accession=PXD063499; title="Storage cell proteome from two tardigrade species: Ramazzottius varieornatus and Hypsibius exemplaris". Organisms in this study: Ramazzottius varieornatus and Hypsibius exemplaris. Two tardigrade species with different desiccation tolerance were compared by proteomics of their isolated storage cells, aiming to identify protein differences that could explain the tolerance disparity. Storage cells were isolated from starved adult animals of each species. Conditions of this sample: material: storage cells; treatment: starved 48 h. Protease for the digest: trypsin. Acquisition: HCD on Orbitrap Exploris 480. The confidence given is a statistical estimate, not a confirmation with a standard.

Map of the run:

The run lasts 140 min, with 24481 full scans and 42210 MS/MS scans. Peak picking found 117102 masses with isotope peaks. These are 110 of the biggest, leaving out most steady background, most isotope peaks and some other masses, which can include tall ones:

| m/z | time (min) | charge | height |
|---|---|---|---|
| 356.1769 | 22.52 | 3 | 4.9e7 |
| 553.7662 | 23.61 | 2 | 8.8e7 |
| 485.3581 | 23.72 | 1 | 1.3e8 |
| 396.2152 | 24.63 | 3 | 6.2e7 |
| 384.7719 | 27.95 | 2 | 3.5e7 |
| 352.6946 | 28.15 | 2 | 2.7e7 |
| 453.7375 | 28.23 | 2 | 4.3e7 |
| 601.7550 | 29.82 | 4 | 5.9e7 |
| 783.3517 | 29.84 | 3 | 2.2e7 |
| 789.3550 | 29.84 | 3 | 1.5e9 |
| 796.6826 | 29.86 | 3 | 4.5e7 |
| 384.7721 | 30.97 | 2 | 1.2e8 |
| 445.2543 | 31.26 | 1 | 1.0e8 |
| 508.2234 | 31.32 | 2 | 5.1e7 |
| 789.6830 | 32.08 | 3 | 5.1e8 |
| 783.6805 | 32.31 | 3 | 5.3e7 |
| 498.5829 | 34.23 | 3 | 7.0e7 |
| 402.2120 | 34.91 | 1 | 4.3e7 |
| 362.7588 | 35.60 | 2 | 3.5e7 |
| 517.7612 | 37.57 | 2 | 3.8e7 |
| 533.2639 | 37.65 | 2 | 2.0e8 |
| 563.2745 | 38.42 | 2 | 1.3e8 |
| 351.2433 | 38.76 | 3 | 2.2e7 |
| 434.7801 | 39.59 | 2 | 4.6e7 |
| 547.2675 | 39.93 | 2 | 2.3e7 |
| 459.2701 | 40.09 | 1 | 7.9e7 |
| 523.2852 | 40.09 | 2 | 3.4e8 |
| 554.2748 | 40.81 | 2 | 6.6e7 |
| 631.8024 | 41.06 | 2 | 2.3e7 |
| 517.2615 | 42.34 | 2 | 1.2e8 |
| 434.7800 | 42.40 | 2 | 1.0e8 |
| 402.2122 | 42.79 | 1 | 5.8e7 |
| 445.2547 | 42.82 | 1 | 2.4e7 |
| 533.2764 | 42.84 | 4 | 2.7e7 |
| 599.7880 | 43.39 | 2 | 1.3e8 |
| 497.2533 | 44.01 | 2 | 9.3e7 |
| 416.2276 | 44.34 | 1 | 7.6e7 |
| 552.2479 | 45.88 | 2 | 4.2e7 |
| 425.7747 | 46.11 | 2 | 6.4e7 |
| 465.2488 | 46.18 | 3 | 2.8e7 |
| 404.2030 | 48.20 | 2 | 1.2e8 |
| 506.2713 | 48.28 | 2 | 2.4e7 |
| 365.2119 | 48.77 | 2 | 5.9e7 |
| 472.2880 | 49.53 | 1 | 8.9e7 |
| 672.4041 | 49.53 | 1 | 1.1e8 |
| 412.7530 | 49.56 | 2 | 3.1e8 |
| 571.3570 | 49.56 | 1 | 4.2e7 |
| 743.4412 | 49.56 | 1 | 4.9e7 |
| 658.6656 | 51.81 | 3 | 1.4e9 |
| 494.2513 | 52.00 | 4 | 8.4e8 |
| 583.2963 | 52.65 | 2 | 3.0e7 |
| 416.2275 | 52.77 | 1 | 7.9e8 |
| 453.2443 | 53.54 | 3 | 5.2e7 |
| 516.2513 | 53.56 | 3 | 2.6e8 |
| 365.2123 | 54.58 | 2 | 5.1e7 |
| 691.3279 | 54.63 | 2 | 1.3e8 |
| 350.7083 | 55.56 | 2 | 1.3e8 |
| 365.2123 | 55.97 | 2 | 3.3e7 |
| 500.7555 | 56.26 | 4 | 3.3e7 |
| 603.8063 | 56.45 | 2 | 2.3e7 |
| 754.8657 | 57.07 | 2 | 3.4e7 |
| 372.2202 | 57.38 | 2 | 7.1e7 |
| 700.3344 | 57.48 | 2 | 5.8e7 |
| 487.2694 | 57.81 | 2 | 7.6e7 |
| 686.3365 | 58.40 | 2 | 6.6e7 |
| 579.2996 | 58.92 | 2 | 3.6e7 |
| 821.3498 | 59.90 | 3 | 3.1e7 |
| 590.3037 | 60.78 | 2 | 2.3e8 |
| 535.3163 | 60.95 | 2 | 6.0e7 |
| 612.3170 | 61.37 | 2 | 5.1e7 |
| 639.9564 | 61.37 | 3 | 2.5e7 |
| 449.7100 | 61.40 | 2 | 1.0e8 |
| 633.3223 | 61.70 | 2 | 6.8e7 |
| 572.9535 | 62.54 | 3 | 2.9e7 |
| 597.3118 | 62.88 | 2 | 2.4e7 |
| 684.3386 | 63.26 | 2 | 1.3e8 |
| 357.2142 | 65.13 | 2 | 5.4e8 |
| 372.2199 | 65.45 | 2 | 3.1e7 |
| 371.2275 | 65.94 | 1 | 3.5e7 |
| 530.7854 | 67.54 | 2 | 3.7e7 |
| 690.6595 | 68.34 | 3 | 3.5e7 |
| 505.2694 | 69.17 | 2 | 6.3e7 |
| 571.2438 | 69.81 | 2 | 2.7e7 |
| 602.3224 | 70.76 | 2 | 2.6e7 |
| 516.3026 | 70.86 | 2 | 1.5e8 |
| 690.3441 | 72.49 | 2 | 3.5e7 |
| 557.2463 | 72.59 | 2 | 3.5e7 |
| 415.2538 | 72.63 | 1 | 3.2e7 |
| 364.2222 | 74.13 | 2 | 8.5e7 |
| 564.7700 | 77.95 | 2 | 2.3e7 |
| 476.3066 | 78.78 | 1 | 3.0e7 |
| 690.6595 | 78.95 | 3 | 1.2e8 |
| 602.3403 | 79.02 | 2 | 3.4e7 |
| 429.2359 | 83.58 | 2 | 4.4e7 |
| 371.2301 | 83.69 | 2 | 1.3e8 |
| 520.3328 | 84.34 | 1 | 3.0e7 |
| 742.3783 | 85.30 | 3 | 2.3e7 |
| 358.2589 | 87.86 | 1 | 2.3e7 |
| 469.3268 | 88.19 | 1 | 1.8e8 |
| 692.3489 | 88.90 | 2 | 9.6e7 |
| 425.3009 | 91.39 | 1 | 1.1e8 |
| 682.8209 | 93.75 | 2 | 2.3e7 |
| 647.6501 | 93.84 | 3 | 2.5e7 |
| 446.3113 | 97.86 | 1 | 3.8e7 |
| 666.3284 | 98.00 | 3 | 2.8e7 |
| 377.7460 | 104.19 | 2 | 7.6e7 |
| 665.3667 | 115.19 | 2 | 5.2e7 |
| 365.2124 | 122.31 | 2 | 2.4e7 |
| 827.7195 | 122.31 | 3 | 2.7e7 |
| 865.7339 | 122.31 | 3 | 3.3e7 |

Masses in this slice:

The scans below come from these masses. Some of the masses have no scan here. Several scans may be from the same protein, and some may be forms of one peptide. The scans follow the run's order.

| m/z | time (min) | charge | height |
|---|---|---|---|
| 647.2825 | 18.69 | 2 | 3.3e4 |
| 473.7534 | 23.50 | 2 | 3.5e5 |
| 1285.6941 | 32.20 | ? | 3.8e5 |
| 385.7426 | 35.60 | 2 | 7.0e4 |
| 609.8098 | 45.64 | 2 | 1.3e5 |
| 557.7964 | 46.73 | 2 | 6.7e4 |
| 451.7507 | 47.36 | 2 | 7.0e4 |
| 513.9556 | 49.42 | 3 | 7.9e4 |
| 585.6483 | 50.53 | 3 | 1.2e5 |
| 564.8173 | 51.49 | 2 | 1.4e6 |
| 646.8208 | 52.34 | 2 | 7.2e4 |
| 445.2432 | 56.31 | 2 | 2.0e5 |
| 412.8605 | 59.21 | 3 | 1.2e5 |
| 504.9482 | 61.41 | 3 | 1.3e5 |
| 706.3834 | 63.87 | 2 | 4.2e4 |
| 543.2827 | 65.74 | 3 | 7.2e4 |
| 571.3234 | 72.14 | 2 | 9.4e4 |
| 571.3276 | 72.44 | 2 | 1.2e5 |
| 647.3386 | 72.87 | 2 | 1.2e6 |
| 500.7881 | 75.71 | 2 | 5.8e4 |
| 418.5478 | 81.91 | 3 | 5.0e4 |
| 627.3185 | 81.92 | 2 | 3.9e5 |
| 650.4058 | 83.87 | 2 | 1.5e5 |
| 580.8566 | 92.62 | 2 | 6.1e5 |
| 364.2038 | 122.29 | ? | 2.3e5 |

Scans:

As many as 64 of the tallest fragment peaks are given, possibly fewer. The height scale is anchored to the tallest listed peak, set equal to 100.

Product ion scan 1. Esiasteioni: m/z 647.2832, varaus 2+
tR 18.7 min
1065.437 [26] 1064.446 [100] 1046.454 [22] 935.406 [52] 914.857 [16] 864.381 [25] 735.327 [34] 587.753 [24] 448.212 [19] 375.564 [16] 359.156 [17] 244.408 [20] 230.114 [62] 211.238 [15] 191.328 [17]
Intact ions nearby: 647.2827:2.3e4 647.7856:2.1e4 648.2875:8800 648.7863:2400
Interpretation: TQEAEATDSERG
Match confidence: high, 90%
What each peak is: 230.114: b2, 359.156: b3, 448.212: y4, 587.753: y11-H2O++, 735.327: y7, 935.406: y9, 1064.446: y10

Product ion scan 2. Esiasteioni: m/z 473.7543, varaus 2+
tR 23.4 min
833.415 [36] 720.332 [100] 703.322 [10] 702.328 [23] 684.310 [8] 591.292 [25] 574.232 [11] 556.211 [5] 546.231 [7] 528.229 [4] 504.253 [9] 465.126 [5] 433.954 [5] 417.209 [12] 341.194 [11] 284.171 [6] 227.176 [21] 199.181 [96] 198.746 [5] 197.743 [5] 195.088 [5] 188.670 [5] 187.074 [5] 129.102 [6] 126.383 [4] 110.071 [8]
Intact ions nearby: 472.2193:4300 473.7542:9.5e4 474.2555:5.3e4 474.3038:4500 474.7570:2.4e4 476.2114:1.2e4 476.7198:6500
Interpretation: IIESYGHK
Match confidence: very high, 99%
What each peak is: 110.071: Imm-H, 129.102: y1-H2O, 195.088: internal GH, 199.181: a2, 227.176: b2, 284.171: y2, 341.194: y3, 417.209: y7++, 504.253: y4, 591.292: y5, 702.328: y6-H2O, 720.332: y6, 833.415: y7

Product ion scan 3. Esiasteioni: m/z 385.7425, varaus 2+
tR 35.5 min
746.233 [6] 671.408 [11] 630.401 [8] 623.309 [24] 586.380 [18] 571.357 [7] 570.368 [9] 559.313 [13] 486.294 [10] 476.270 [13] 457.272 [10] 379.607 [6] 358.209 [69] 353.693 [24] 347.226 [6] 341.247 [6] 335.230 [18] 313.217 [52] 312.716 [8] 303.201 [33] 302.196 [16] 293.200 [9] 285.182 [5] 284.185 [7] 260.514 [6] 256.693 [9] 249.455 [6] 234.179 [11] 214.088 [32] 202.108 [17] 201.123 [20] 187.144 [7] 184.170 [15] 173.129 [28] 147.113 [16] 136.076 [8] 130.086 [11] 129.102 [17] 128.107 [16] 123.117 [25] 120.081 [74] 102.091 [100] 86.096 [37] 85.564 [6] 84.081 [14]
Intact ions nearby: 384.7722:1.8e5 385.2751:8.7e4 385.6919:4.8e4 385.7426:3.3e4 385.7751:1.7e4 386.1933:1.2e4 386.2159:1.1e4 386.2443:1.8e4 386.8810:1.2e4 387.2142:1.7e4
Interpretation: VTIVPNK
Match confidence: moderate, 80%
What each peak is: 84.081: Imm-K-NH3, 86.096: Imm-L/I, 129.102: y1-H2O, 130.086: y1-NH3, 147.113: y1, 173.129: a2, 201.123: b2, 358.209: y3, 457.272: y4, 671.408: y6

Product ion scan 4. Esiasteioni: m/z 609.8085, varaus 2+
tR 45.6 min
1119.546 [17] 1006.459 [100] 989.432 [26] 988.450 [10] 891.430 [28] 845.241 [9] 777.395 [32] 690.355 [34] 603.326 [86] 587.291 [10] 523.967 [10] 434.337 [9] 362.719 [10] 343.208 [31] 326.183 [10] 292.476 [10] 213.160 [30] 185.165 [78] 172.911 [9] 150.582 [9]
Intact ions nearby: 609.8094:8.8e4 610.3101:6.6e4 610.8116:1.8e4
Interpretation: VLDNSSPYPAR
Match confidence: very high, 99%
What each peak is: 185.165: a2, 213.160: b2, 326.183: y3-NH3, 343.208: y3, 603.326: y5, 690.355: y6, 777.395: y7, 891.430: y8, 988.450: y9-H2O, 989.432: y9-NH3, 1006.459: y9, 1119.546: y10

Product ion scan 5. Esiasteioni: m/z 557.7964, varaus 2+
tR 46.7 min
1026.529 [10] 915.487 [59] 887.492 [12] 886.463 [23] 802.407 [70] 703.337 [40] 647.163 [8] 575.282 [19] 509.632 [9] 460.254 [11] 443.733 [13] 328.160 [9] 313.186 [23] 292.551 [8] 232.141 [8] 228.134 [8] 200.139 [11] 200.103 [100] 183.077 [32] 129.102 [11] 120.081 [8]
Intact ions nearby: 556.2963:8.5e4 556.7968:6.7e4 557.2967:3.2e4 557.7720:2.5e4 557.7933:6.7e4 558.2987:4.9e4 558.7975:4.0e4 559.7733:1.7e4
Interpretation: AQIVQDVEGR
Match confidence: very high, 99%
What each peak is: 183.077: b2-NH3, 200.103: b2, 200.139: internal VQ-CO, 228.134: internal VQ, 232.141: y2, 313.186: b3, 460.254: y4, 575.282: y5, 703.337: y6, 802.407: y7, 915.487: y8, 1026.529: y9-NH3

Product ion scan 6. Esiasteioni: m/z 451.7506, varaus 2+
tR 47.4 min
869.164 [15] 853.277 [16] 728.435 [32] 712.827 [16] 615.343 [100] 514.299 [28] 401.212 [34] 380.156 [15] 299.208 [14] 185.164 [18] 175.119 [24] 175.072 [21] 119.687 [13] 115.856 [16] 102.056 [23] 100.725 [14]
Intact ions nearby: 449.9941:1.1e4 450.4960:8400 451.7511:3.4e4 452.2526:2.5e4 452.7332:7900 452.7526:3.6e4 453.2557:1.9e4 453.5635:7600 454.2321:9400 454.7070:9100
Interpretation: SSITIPER
Match confidence: very high, 99%
What each peak is: 102.056: Imm-E, 175.072: b2, 175.119: y1, 401.212: y3, 514.299: y4, 615.343: y5, 728.435: y6

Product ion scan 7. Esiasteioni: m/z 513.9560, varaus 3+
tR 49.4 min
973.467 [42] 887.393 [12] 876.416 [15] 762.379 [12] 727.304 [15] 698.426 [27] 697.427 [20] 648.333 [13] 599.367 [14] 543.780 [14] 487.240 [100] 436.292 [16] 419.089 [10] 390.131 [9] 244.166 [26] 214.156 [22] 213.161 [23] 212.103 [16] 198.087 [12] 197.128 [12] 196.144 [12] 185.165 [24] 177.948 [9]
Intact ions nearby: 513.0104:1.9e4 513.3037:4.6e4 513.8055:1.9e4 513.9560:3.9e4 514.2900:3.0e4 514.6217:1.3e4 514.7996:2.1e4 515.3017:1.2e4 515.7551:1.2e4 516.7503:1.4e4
Interpretation: QIVIIPNNESERK
Match confidence: high, 90%
What each peak is: 185.165: internal IV-CO, 212.103: internal PN, 213.161: internal IV, 214.156: a2, 436.292: b4-H2O, 487.240: y8++, 543.780: y9++, 648.333: y5, 762.379: y6, 876.416: y7, 973.467: y8

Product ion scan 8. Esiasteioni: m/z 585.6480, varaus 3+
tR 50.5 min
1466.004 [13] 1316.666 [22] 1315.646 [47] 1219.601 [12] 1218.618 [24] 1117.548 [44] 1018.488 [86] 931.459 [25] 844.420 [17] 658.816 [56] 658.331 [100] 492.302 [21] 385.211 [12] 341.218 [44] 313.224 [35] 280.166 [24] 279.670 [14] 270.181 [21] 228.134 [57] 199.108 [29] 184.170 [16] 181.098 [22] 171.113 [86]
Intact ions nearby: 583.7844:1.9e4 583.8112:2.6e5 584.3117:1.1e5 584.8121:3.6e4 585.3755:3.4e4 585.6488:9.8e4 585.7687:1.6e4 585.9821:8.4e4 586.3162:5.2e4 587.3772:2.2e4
Interpretation: AVGLVPTVSSTSTHAAEK
Match confidence: very high, 99%
What each peak is: 171.113: b2, 181.098: internal PT-H2O, 199.108: internal PT, 228.134: b3, 270.181: internal VGL, 313.224: a4, 341.218: b4, 385.211: internal PTVS, 658.331: y13++, 844.420: y8, 931.459: y9, 1018.488: y10, 1117.548: y11, 1218.618: y12, 1315.646: y13

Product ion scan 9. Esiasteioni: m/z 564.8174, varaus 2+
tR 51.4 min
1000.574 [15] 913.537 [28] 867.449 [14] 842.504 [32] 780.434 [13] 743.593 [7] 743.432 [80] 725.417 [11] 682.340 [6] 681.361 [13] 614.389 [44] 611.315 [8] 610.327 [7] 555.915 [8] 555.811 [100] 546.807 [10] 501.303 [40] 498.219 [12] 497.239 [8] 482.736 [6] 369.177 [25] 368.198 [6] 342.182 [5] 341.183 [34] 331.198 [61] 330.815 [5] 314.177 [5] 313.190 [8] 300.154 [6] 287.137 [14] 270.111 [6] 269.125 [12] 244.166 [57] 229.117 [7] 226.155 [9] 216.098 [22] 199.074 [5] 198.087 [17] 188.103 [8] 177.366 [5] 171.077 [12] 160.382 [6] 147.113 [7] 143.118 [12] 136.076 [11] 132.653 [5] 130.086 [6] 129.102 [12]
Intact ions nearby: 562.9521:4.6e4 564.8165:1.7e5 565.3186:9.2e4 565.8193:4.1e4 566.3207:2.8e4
Interpretation: QSAVEIAVSPK
Match confidence: very high, 99%
What each peak is: 129.102: y1-H2O, 130.086: y1-NH3, 147.113: y1, 188.103: a2, 198.087: b2-H2O, 199.074: b2-NH3, 216.098: b2, 226.155: y2-H2O, 229.117: internal VE, 244.166: y2, 269.125: b3-H2O, 270.111: b3-NH3, 287.137: b3, 300.154: internal AVE, 313.190: y3-H2O, 331.198: y3, 368.198: b4-H2O, 369.177: b4-NH3, 497.239: b5-H2O, 498.219: b5-NH3, 501.303: y5, 555.811: precursor-H2O++, 610.327: b6-H2O, 614.389: y6, 681.361: b7-H2O, 682.340: b7-NH3, 725.417: y7-H2O, 743.432: y7, 780.434: b8-H2O, 842.504: y8, 913.537: y9, 1000.574: y10

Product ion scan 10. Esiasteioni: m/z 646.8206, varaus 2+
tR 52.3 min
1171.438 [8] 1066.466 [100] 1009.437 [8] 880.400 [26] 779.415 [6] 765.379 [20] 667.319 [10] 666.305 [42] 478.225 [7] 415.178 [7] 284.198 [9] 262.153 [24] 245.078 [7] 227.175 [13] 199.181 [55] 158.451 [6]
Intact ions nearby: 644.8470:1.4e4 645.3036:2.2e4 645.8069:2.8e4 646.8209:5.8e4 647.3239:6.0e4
Interpretation: LLGEDVSTTDSR
Match confidence: very high, 99%
What each peak is: 199.181: a2, 227.175: b2, 245.078: internal ED, 262.153: y2, 284.198: b3, 478.225: y4, 666.305: y6, 765.379: y7, 880.400: y8, 1009.437: y9, 1066.466: y10

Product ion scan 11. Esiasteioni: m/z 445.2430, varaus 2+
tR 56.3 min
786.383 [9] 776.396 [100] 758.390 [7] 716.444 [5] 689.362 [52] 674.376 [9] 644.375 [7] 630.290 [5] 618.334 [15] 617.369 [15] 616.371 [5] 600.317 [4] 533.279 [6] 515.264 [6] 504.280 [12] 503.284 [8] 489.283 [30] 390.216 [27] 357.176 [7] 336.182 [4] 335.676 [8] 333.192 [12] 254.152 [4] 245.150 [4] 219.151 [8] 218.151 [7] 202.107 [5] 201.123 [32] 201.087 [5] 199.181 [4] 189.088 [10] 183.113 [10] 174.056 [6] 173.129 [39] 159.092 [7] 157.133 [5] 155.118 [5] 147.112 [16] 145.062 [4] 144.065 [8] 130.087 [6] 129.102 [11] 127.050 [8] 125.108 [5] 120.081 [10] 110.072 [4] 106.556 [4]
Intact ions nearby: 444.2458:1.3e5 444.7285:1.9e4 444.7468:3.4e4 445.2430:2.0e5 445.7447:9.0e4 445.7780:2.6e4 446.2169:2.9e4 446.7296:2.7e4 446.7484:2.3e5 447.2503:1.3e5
Interpretation: LSAEVGWK
Match confidence: very high, 99%
What each peak is: 129.102: y1-H2O, 130.087: y1-NH3, 147.112: y1, 159.092: Imm-W, 173.129: a2, 183.113: b2-H2O, 201.087: internal AE, 201.123: b2, 254.152: b3-H2O, 333.192: y2, 336.182: y6-H2O++, 357.176: internal AEVG, 390.216: y3, 489.283: y4, 600.317: y5-H2O, 689.362: y6, 758.390: y7-H2O, 776.396: y7

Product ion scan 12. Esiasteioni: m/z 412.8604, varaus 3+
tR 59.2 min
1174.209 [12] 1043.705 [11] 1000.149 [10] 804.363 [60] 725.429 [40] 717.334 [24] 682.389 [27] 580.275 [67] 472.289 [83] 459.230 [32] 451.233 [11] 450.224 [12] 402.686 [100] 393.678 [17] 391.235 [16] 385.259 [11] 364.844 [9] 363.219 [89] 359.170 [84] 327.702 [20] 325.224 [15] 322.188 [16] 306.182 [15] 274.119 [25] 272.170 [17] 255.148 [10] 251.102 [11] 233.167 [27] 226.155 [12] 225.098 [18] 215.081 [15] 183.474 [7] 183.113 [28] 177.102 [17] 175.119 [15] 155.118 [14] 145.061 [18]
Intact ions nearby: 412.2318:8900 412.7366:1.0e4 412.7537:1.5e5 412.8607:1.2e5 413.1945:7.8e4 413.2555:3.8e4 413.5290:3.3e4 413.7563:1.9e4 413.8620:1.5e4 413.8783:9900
Interpretation: DGFISHEEFR
Match confidence: very high, 99%
What each peak is: 145.061: a2, 175.119: y1, 225.098: internal SH, 322.188: y2, 359.170: y5++, 393.678: b7++, 402.686: y6++, 450.224: y7-H2O++, 451.233: y3, 459.230: y7++, 580.275: y4, 717.334: y5, 804.363: y6

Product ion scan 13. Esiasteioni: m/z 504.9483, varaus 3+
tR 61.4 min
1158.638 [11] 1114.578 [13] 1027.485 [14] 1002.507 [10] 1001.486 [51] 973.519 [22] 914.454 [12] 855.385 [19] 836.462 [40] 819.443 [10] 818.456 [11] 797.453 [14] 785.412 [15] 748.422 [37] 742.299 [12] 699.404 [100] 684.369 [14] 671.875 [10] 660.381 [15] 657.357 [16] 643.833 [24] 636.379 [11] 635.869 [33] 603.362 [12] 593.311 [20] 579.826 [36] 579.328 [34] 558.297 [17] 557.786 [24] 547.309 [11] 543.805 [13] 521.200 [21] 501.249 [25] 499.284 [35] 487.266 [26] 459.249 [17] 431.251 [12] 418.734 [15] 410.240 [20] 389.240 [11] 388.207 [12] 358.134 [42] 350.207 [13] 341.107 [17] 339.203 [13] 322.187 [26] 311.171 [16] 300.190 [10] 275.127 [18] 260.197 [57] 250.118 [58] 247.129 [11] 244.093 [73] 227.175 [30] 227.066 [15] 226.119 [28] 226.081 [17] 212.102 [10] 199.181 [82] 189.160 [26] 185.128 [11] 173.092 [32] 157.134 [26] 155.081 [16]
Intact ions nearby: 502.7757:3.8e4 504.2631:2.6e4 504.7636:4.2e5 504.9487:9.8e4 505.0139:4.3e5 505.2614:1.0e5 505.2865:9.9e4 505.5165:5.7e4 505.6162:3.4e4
Interpretation: LLTALSETHATDLK
Match confidence: very high, 99%
What each peak is: 199.181: a2, 227.175: b2, 260.197: y2, 459.249: y4-NH3, 501.249: y9++, 547.309: y5, 557.786: y10++, 593.311: y11++, 643.833: y12++, 684.369: y6, 785.412: y7, 914.454: y8, 1001.486: y9, 1114.578: y10

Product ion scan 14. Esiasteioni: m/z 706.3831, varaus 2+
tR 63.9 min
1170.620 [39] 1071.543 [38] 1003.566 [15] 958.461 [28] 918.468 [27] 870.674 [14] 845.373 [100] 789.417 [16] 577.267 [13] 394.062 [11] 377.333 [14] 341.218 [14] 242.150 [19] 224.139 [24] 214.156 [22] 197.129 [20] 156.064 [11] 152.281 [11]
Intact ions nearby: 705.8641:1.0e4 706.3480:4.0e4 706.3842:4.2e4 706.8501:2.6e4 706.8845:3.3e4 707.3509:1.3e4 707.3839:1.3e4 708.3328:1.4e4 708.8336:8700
Interpretation: QIVIIPNNESER
Match confidence: high, 90%
What each peak is: 214.156: a2, 224.139: b2-H2O, 242.150: b2, 341.218: b3, 845.373: y7, 958.461: y8, 1003.566: b9-H2O, 1071.543: y9, 1170.620: y10

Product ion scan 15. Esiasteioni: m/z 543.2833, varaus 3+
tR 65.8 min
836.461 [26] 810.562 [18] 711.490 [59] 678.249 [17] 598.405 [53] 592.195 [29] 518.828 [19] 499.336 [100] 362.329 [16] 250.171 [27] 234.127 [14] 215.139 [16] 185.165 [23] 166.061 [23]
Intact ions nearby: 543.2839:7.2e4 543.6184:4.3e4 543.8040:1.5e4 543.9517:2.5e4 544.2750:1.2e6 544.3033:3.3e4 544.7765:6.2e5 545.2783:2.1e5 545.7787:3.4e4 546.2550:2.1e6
Interpretation: M(+15.99)DDDVPEVIVPVRK
Match confidence: high, 90%
What each peak is: 250.171: y4++, 499.336: y4, 518.828: y9++, 592.195: b5, 598.405: y5, 711.490: y6, 810.562: y7

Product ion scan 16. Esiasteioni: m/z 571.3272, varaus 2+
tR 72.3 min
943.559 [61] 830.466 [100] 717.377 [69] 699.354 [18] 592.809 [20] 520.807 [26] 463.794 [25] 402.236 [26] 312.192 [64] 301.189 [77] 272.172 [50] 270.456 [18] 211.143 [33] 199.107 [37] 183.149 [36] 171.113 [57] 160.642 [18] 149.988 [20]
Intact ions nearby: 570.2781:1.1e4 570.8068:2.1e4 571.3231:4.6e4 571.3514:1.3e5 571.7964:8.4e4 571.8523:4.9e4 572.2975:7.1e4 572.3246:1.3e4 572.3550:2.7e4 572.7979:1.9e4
Interpretation: TPLISLDTPGK
Match confidence: very high, 99%
What each peak is: 171.113: a2, 183.149: internal PL-CO, 199.107: b2, 211.143: internal PL, 301.189: y3, 312.192: b3, 402.236: y4, 520.807: y10++, 699.354: y7-H2O, 717.377: y7, 830.466: y8, 943.559: y9

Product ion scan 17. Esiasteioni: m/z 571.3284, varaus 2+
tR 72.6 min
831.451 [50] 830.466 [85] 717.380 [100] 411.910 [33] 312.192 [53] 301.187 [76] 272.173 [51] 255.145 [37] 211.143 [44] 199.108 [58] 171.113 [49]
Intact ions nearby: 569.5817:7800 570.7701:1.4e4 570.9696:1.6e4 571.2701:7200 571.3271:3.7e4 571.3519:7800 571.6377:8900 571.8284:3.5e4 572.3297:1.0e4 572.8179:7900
Same precursor as scan 16 and at about the same time. The peaks in common include that scan's b2, b3, y3, y7 and y8.
Interpretation: TPLISLDTPGK
Match confidence: high, 90%
What each peak is: 171.113: a2, 199.108: b2, 211.143: internal PL, 301.187: y3, 312.192: b3, 717.380: y7, 830.466: y8

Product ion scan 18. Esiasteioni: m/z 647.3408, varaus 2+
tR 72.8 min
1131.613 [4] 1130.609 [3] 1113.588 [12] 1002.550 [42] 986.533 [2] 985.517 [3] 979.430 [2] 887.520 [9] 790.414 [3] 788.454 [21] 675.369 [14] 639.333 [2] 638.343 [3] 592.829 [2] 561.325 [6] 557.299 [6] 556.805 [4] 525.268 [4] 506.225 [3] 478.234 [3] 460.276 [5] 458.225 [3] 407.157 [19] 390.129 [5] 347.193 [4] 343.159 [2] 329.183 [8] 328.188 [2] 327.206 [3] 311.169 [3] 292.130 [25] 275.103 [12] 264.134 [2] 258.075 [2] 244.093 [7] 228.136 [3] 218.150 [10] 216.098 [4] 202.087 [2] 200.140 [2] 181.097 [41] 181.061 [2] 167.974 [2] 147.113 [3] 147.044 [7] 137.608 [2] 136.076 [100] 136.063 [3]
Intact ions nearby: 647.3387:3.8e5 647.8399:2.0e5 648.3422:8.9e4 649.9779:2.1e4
Interpretation: YQDVINTLEAK
Match confidence: very high, 99%
What each peak is: 136.076: Imm-Y, 147.113: y1, 200.140: y2-H2O, 216.098: internal NT, 218.150: y2, 228.136: internal IN, 244.093: internal QD, 264.134: a2, 275.103: b2-NH3, 292.130: b2, 327.206: internal VIN, 328.188: internal DVI, 329.183: y3-H2O, 343.159: internal QDV, 347.193: y3, 390.129: b3-NH3, 407.157: b3, 458.225: internal NTLE, 460.276: y4, 478.234: a4, 506.225: b4, 556.805: y10-H2O++, 557.299: y10-NH3++, 561.325: y5, 675.369: y6, 788.454: y7, 887.520: y8, 985.517: y9-NH3, 1002.550: y9, 1113.588: y10-NH3, 1130.609: y10

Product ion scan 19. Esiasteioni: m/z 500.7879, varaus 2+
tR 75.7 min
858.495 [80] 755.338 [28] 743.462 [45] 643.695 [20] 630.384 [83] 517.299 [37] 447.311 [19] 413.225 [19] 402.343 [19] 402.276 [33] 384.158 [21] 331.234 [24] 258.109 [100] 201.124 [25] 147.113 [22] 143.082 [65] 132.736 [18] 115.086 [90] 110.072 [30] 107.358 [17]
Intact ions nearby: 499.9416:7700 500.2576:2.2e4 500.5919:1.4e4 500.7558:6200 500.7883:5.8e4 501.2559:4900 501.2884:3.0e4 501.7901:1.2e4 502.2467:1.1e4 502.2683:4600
Interpretation: AADLLDAAIK
Match confidence: very high, 99%
What each peak is: 115.086: a2, 143.082: b2, 147.113: y1, 258.109: b3, 331.234: y3, 402.276: y4, 517.299: y5, 630.384: y6, 743.462: y7, 858.495: y8

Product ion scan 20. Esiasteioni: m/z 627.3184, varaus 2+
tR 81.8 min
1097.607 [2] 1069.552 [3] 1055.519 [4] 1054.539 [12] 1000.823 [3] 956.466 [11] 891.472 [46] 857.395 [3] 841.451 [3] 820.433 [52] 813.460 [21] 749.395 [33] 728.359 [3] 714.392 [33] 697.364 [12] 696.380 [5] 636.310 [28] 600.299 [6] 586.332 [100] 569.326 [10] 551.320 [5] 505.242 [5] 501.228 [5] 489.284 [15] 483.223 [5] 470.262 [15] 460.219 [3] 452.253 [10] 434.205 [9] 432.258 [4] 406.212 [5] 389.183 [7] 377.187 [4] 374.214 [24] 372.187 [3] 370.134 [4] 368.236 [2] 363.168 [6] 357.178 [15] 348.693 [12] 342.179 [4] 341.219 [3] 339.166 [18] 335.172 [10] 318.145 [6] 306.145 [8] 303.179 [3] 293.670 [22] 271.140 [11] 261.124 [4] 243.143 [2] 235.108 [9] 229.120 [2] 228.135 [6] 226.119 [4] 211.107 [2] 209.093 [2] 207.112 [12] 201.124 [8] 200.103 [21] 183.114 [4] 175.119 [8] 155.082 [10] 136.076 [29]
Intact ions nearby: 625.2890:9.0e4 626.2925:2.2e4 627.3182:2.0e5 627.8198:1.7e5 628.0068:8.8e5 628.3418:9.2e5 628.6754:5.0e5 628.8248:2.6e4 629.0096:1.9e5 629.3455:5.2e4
Interpretation: GAAYAAIFDAGAR
Match confidence: very high, 99%
What each peak is: 136.076: Imm-Y, 175.119: y1, 200.103: b3, 303.179: y3, 306.145: internal AAY, 335.172: a4, 363.168: b4, 374.214: y4, 406.212: a5, 434.205: b5, 505.242: b6, 636.310: y6, 749.395: y7, 820.433: y8, 891.472: y9, 1054.539: y10

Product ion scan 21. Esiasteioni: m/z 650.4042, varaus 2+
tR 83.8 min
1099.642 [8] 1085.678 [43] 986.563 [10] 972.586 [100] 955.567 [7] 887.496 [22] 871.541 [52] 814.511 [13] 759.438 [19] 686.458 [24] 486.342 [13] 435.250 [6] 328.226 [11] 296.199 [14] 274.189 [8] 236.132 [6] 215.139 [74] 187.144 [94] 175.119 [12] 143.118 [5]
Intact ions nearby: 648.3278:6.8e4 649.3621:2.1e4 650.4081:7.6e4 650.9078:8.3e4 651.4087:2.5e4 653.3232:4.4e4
Interpretation: TLLTGQSIVIVR
Match confidence: very high, 99%
What each peak is: 175.119: y1, 187.144: a2, 215.139: b2, 274.189: y2, 328.226: b3, 486.342: y4, 686.458: y6, 814.511: y7, 871.541: y8, 955.567: y9-NH3, 972.586: y9, 1085.678: y10

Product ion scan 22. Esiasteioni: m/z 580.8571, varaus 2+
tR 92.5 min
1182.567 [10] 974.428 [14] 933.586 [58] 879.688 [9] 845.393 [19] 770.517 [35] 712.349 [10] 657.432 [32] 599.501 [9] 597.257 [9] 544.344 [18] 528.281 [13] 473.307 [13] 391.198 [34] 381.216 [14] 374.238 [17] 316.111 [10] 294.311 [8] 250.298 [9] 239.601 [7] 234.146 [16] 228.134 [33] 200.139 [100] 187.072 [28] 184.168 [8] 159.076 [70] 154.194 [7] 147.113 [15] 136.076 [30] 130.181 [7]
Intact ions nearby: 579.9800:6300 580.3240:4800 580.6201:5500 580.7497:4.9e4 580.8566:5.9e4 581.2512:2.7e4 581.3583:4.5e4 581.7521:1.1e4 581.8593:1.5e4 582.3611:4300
Interpretation: NLYIIAVGGIK
Match confidence: very high, 99%
What each peak is: 136.076: Imm-Y, 147.113: y1, 200.139: a2, 228.134: b2, 374.238: y4, 391.198: b3, 473.307: y5, 544.344: y6, 657.432: y7, 770.517: y8, 933.586: y9

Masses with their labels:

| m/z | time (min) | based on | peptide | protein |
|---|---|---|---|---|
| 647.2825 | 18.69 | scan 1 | TQEAEATDSERG | Elongation factor Ts, mitochondrial (A0A1W0X7Z7) |
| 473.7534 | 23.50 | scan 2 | IIESYGHK | Large ribosomal subunit protein uL13 (A0A9X6NCW1) |
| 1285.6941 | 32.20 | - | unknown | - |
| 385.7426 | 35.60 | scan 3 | VTIVPNK (uncertain) | Uncharacterized protein (A0A9X6N9S8), if the peptide is right |
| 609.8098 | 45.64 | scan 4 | VLDNSSPYPAR | Uncharacterized protein (A0A1W0WEL1) |
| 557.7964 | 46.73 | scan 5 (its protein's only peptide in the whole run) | AQIVQDVEGR | Epidermal growth factor receptor substrate 15-like 1 (A0A1W0WBJ9) (rests on one peptide) |
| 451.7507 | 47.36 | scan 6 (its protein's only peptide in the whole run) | SSITIPER | Transcriptional activator protein Pur-alpha (A0A9X6NBN4) (rests on one peptide) |
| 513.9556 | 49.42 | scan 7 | QIVIIPNNESERK | Monocarboxylate transporter 9 (A0A1W0XA90) |
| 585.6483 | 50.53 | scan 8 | AVGLVPTVSSTSTHAAEK | Uncharacterized protein (A0A9X6N9S8) |
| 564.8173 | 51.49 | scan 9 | QSAVEIAVSPK | Uncharacterized protein (A0A1W0WEL1) |
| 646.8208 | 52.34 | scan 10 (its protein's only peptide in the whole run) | LLGEDVSTTDSR | Aminoacyl tRNA synthase complex-interacting multifunctional protein 2 (A0A1W0WYA3) (rests on one peptide) |
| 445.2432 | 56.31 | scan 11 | LSAEVGWK | Large ribosomal subunit protein uL13 (A0A9X6NCW1) |
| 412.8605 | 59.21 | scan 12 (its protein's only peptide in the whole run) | DGFISHEEFR | peptidylprolyl isomerase (A0A1W0WGK5) (rests on one peptide) |
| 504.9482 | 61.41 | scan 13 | LLTALSETHATDLK | Uncharacterized protein (A0A9X6N9S8) |
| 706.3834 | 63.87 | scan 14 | QIVIIPNNESER | Monocarboxylate transporter 9 (A0A1W0XA90) |
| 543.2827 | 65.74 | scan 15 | M(+15.99)DDDVPEVIVPVRK | Elongation factor Ts, mitochondrial (A0A1W0X7Z7) |
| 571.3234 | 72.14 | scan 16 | TPLISLDTPGK | Glyoxalase domain-containing protein 4 (A0A1W0XBB8) |
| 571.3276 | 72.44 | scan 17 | TPLISLDTPGK | Glyoxalase domain-containing protein 4 (A0A1W0XBB8) |
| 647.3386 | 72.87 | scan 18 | YQDVINTLEAK | Large ribosomal subunit protein uL13 (A0A9X6NCW1) |
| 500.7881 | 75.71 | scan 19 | AADLLDAAIK | Glyoxalase domain-containing protein 4 (A0A1W0XBB8) |
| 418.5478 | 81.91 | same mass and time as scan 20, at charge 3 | GAAYAAIFDAGAR | Uncharacterized protein (A0A1W0WEL1) |
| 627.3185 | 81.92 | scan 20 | GAAYAAIFDAGAR | Uncharacterized protein (A0A1W0WEL1) |
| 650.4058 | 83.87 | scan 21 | TLLTGQSIVIVR | Large ribosomal subunit protein uL13 (A0A9X6NCW1) |
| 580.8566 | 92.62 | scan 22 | NLYIIAVGGIK | Large ribosomal subunit protein uL14 (A0A1W0WT18) |
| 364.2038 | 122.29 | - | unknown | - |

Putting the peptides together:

- Scans 1 and 15: 2 peptides of Elongation factor Ts, mitochondrial (BV898_02397, A0A1W0X7Z7). These scans cover residues 271-284 and 350-361 of its 361 residues.
- Scans 2, 11, 18 and 21: 4 peptides of Large ribosomal subunit protein uL13 (BV898_15470, A0A9X6NCW1). These scans cover residues 27-38, 142-160 and 196-203 of its 203 residues.
- Scans 4, 9 and 20: 3 peptides of Uncharacterized protein (BV898_12171, A0A1W0WEL1). These scans cover residues 47-68 and 136-148 of its 218 residues.
- Scans 7 and 14: 2 peptides of Monocarboxylate transporter 9 (BV898_01775, A0A1W0XA90). These scans cover residues 17-29 of its 604 residues.
- Scans 8 and 13: 2 peptides of Uncharacterized protein (BV898_14959, A0A9X6N9S8). These scans cover residues 208-221 and 359-376 of its 555 residues. Scan 3 may belong here too.
- Scans 16, 17 and 19: 2 peptides of Glyoxalase domain-containing protein 4 (BV898_01641, A0A1W0XBB8). These scans cover residues 226-236 and 270-279 of its 290 residues.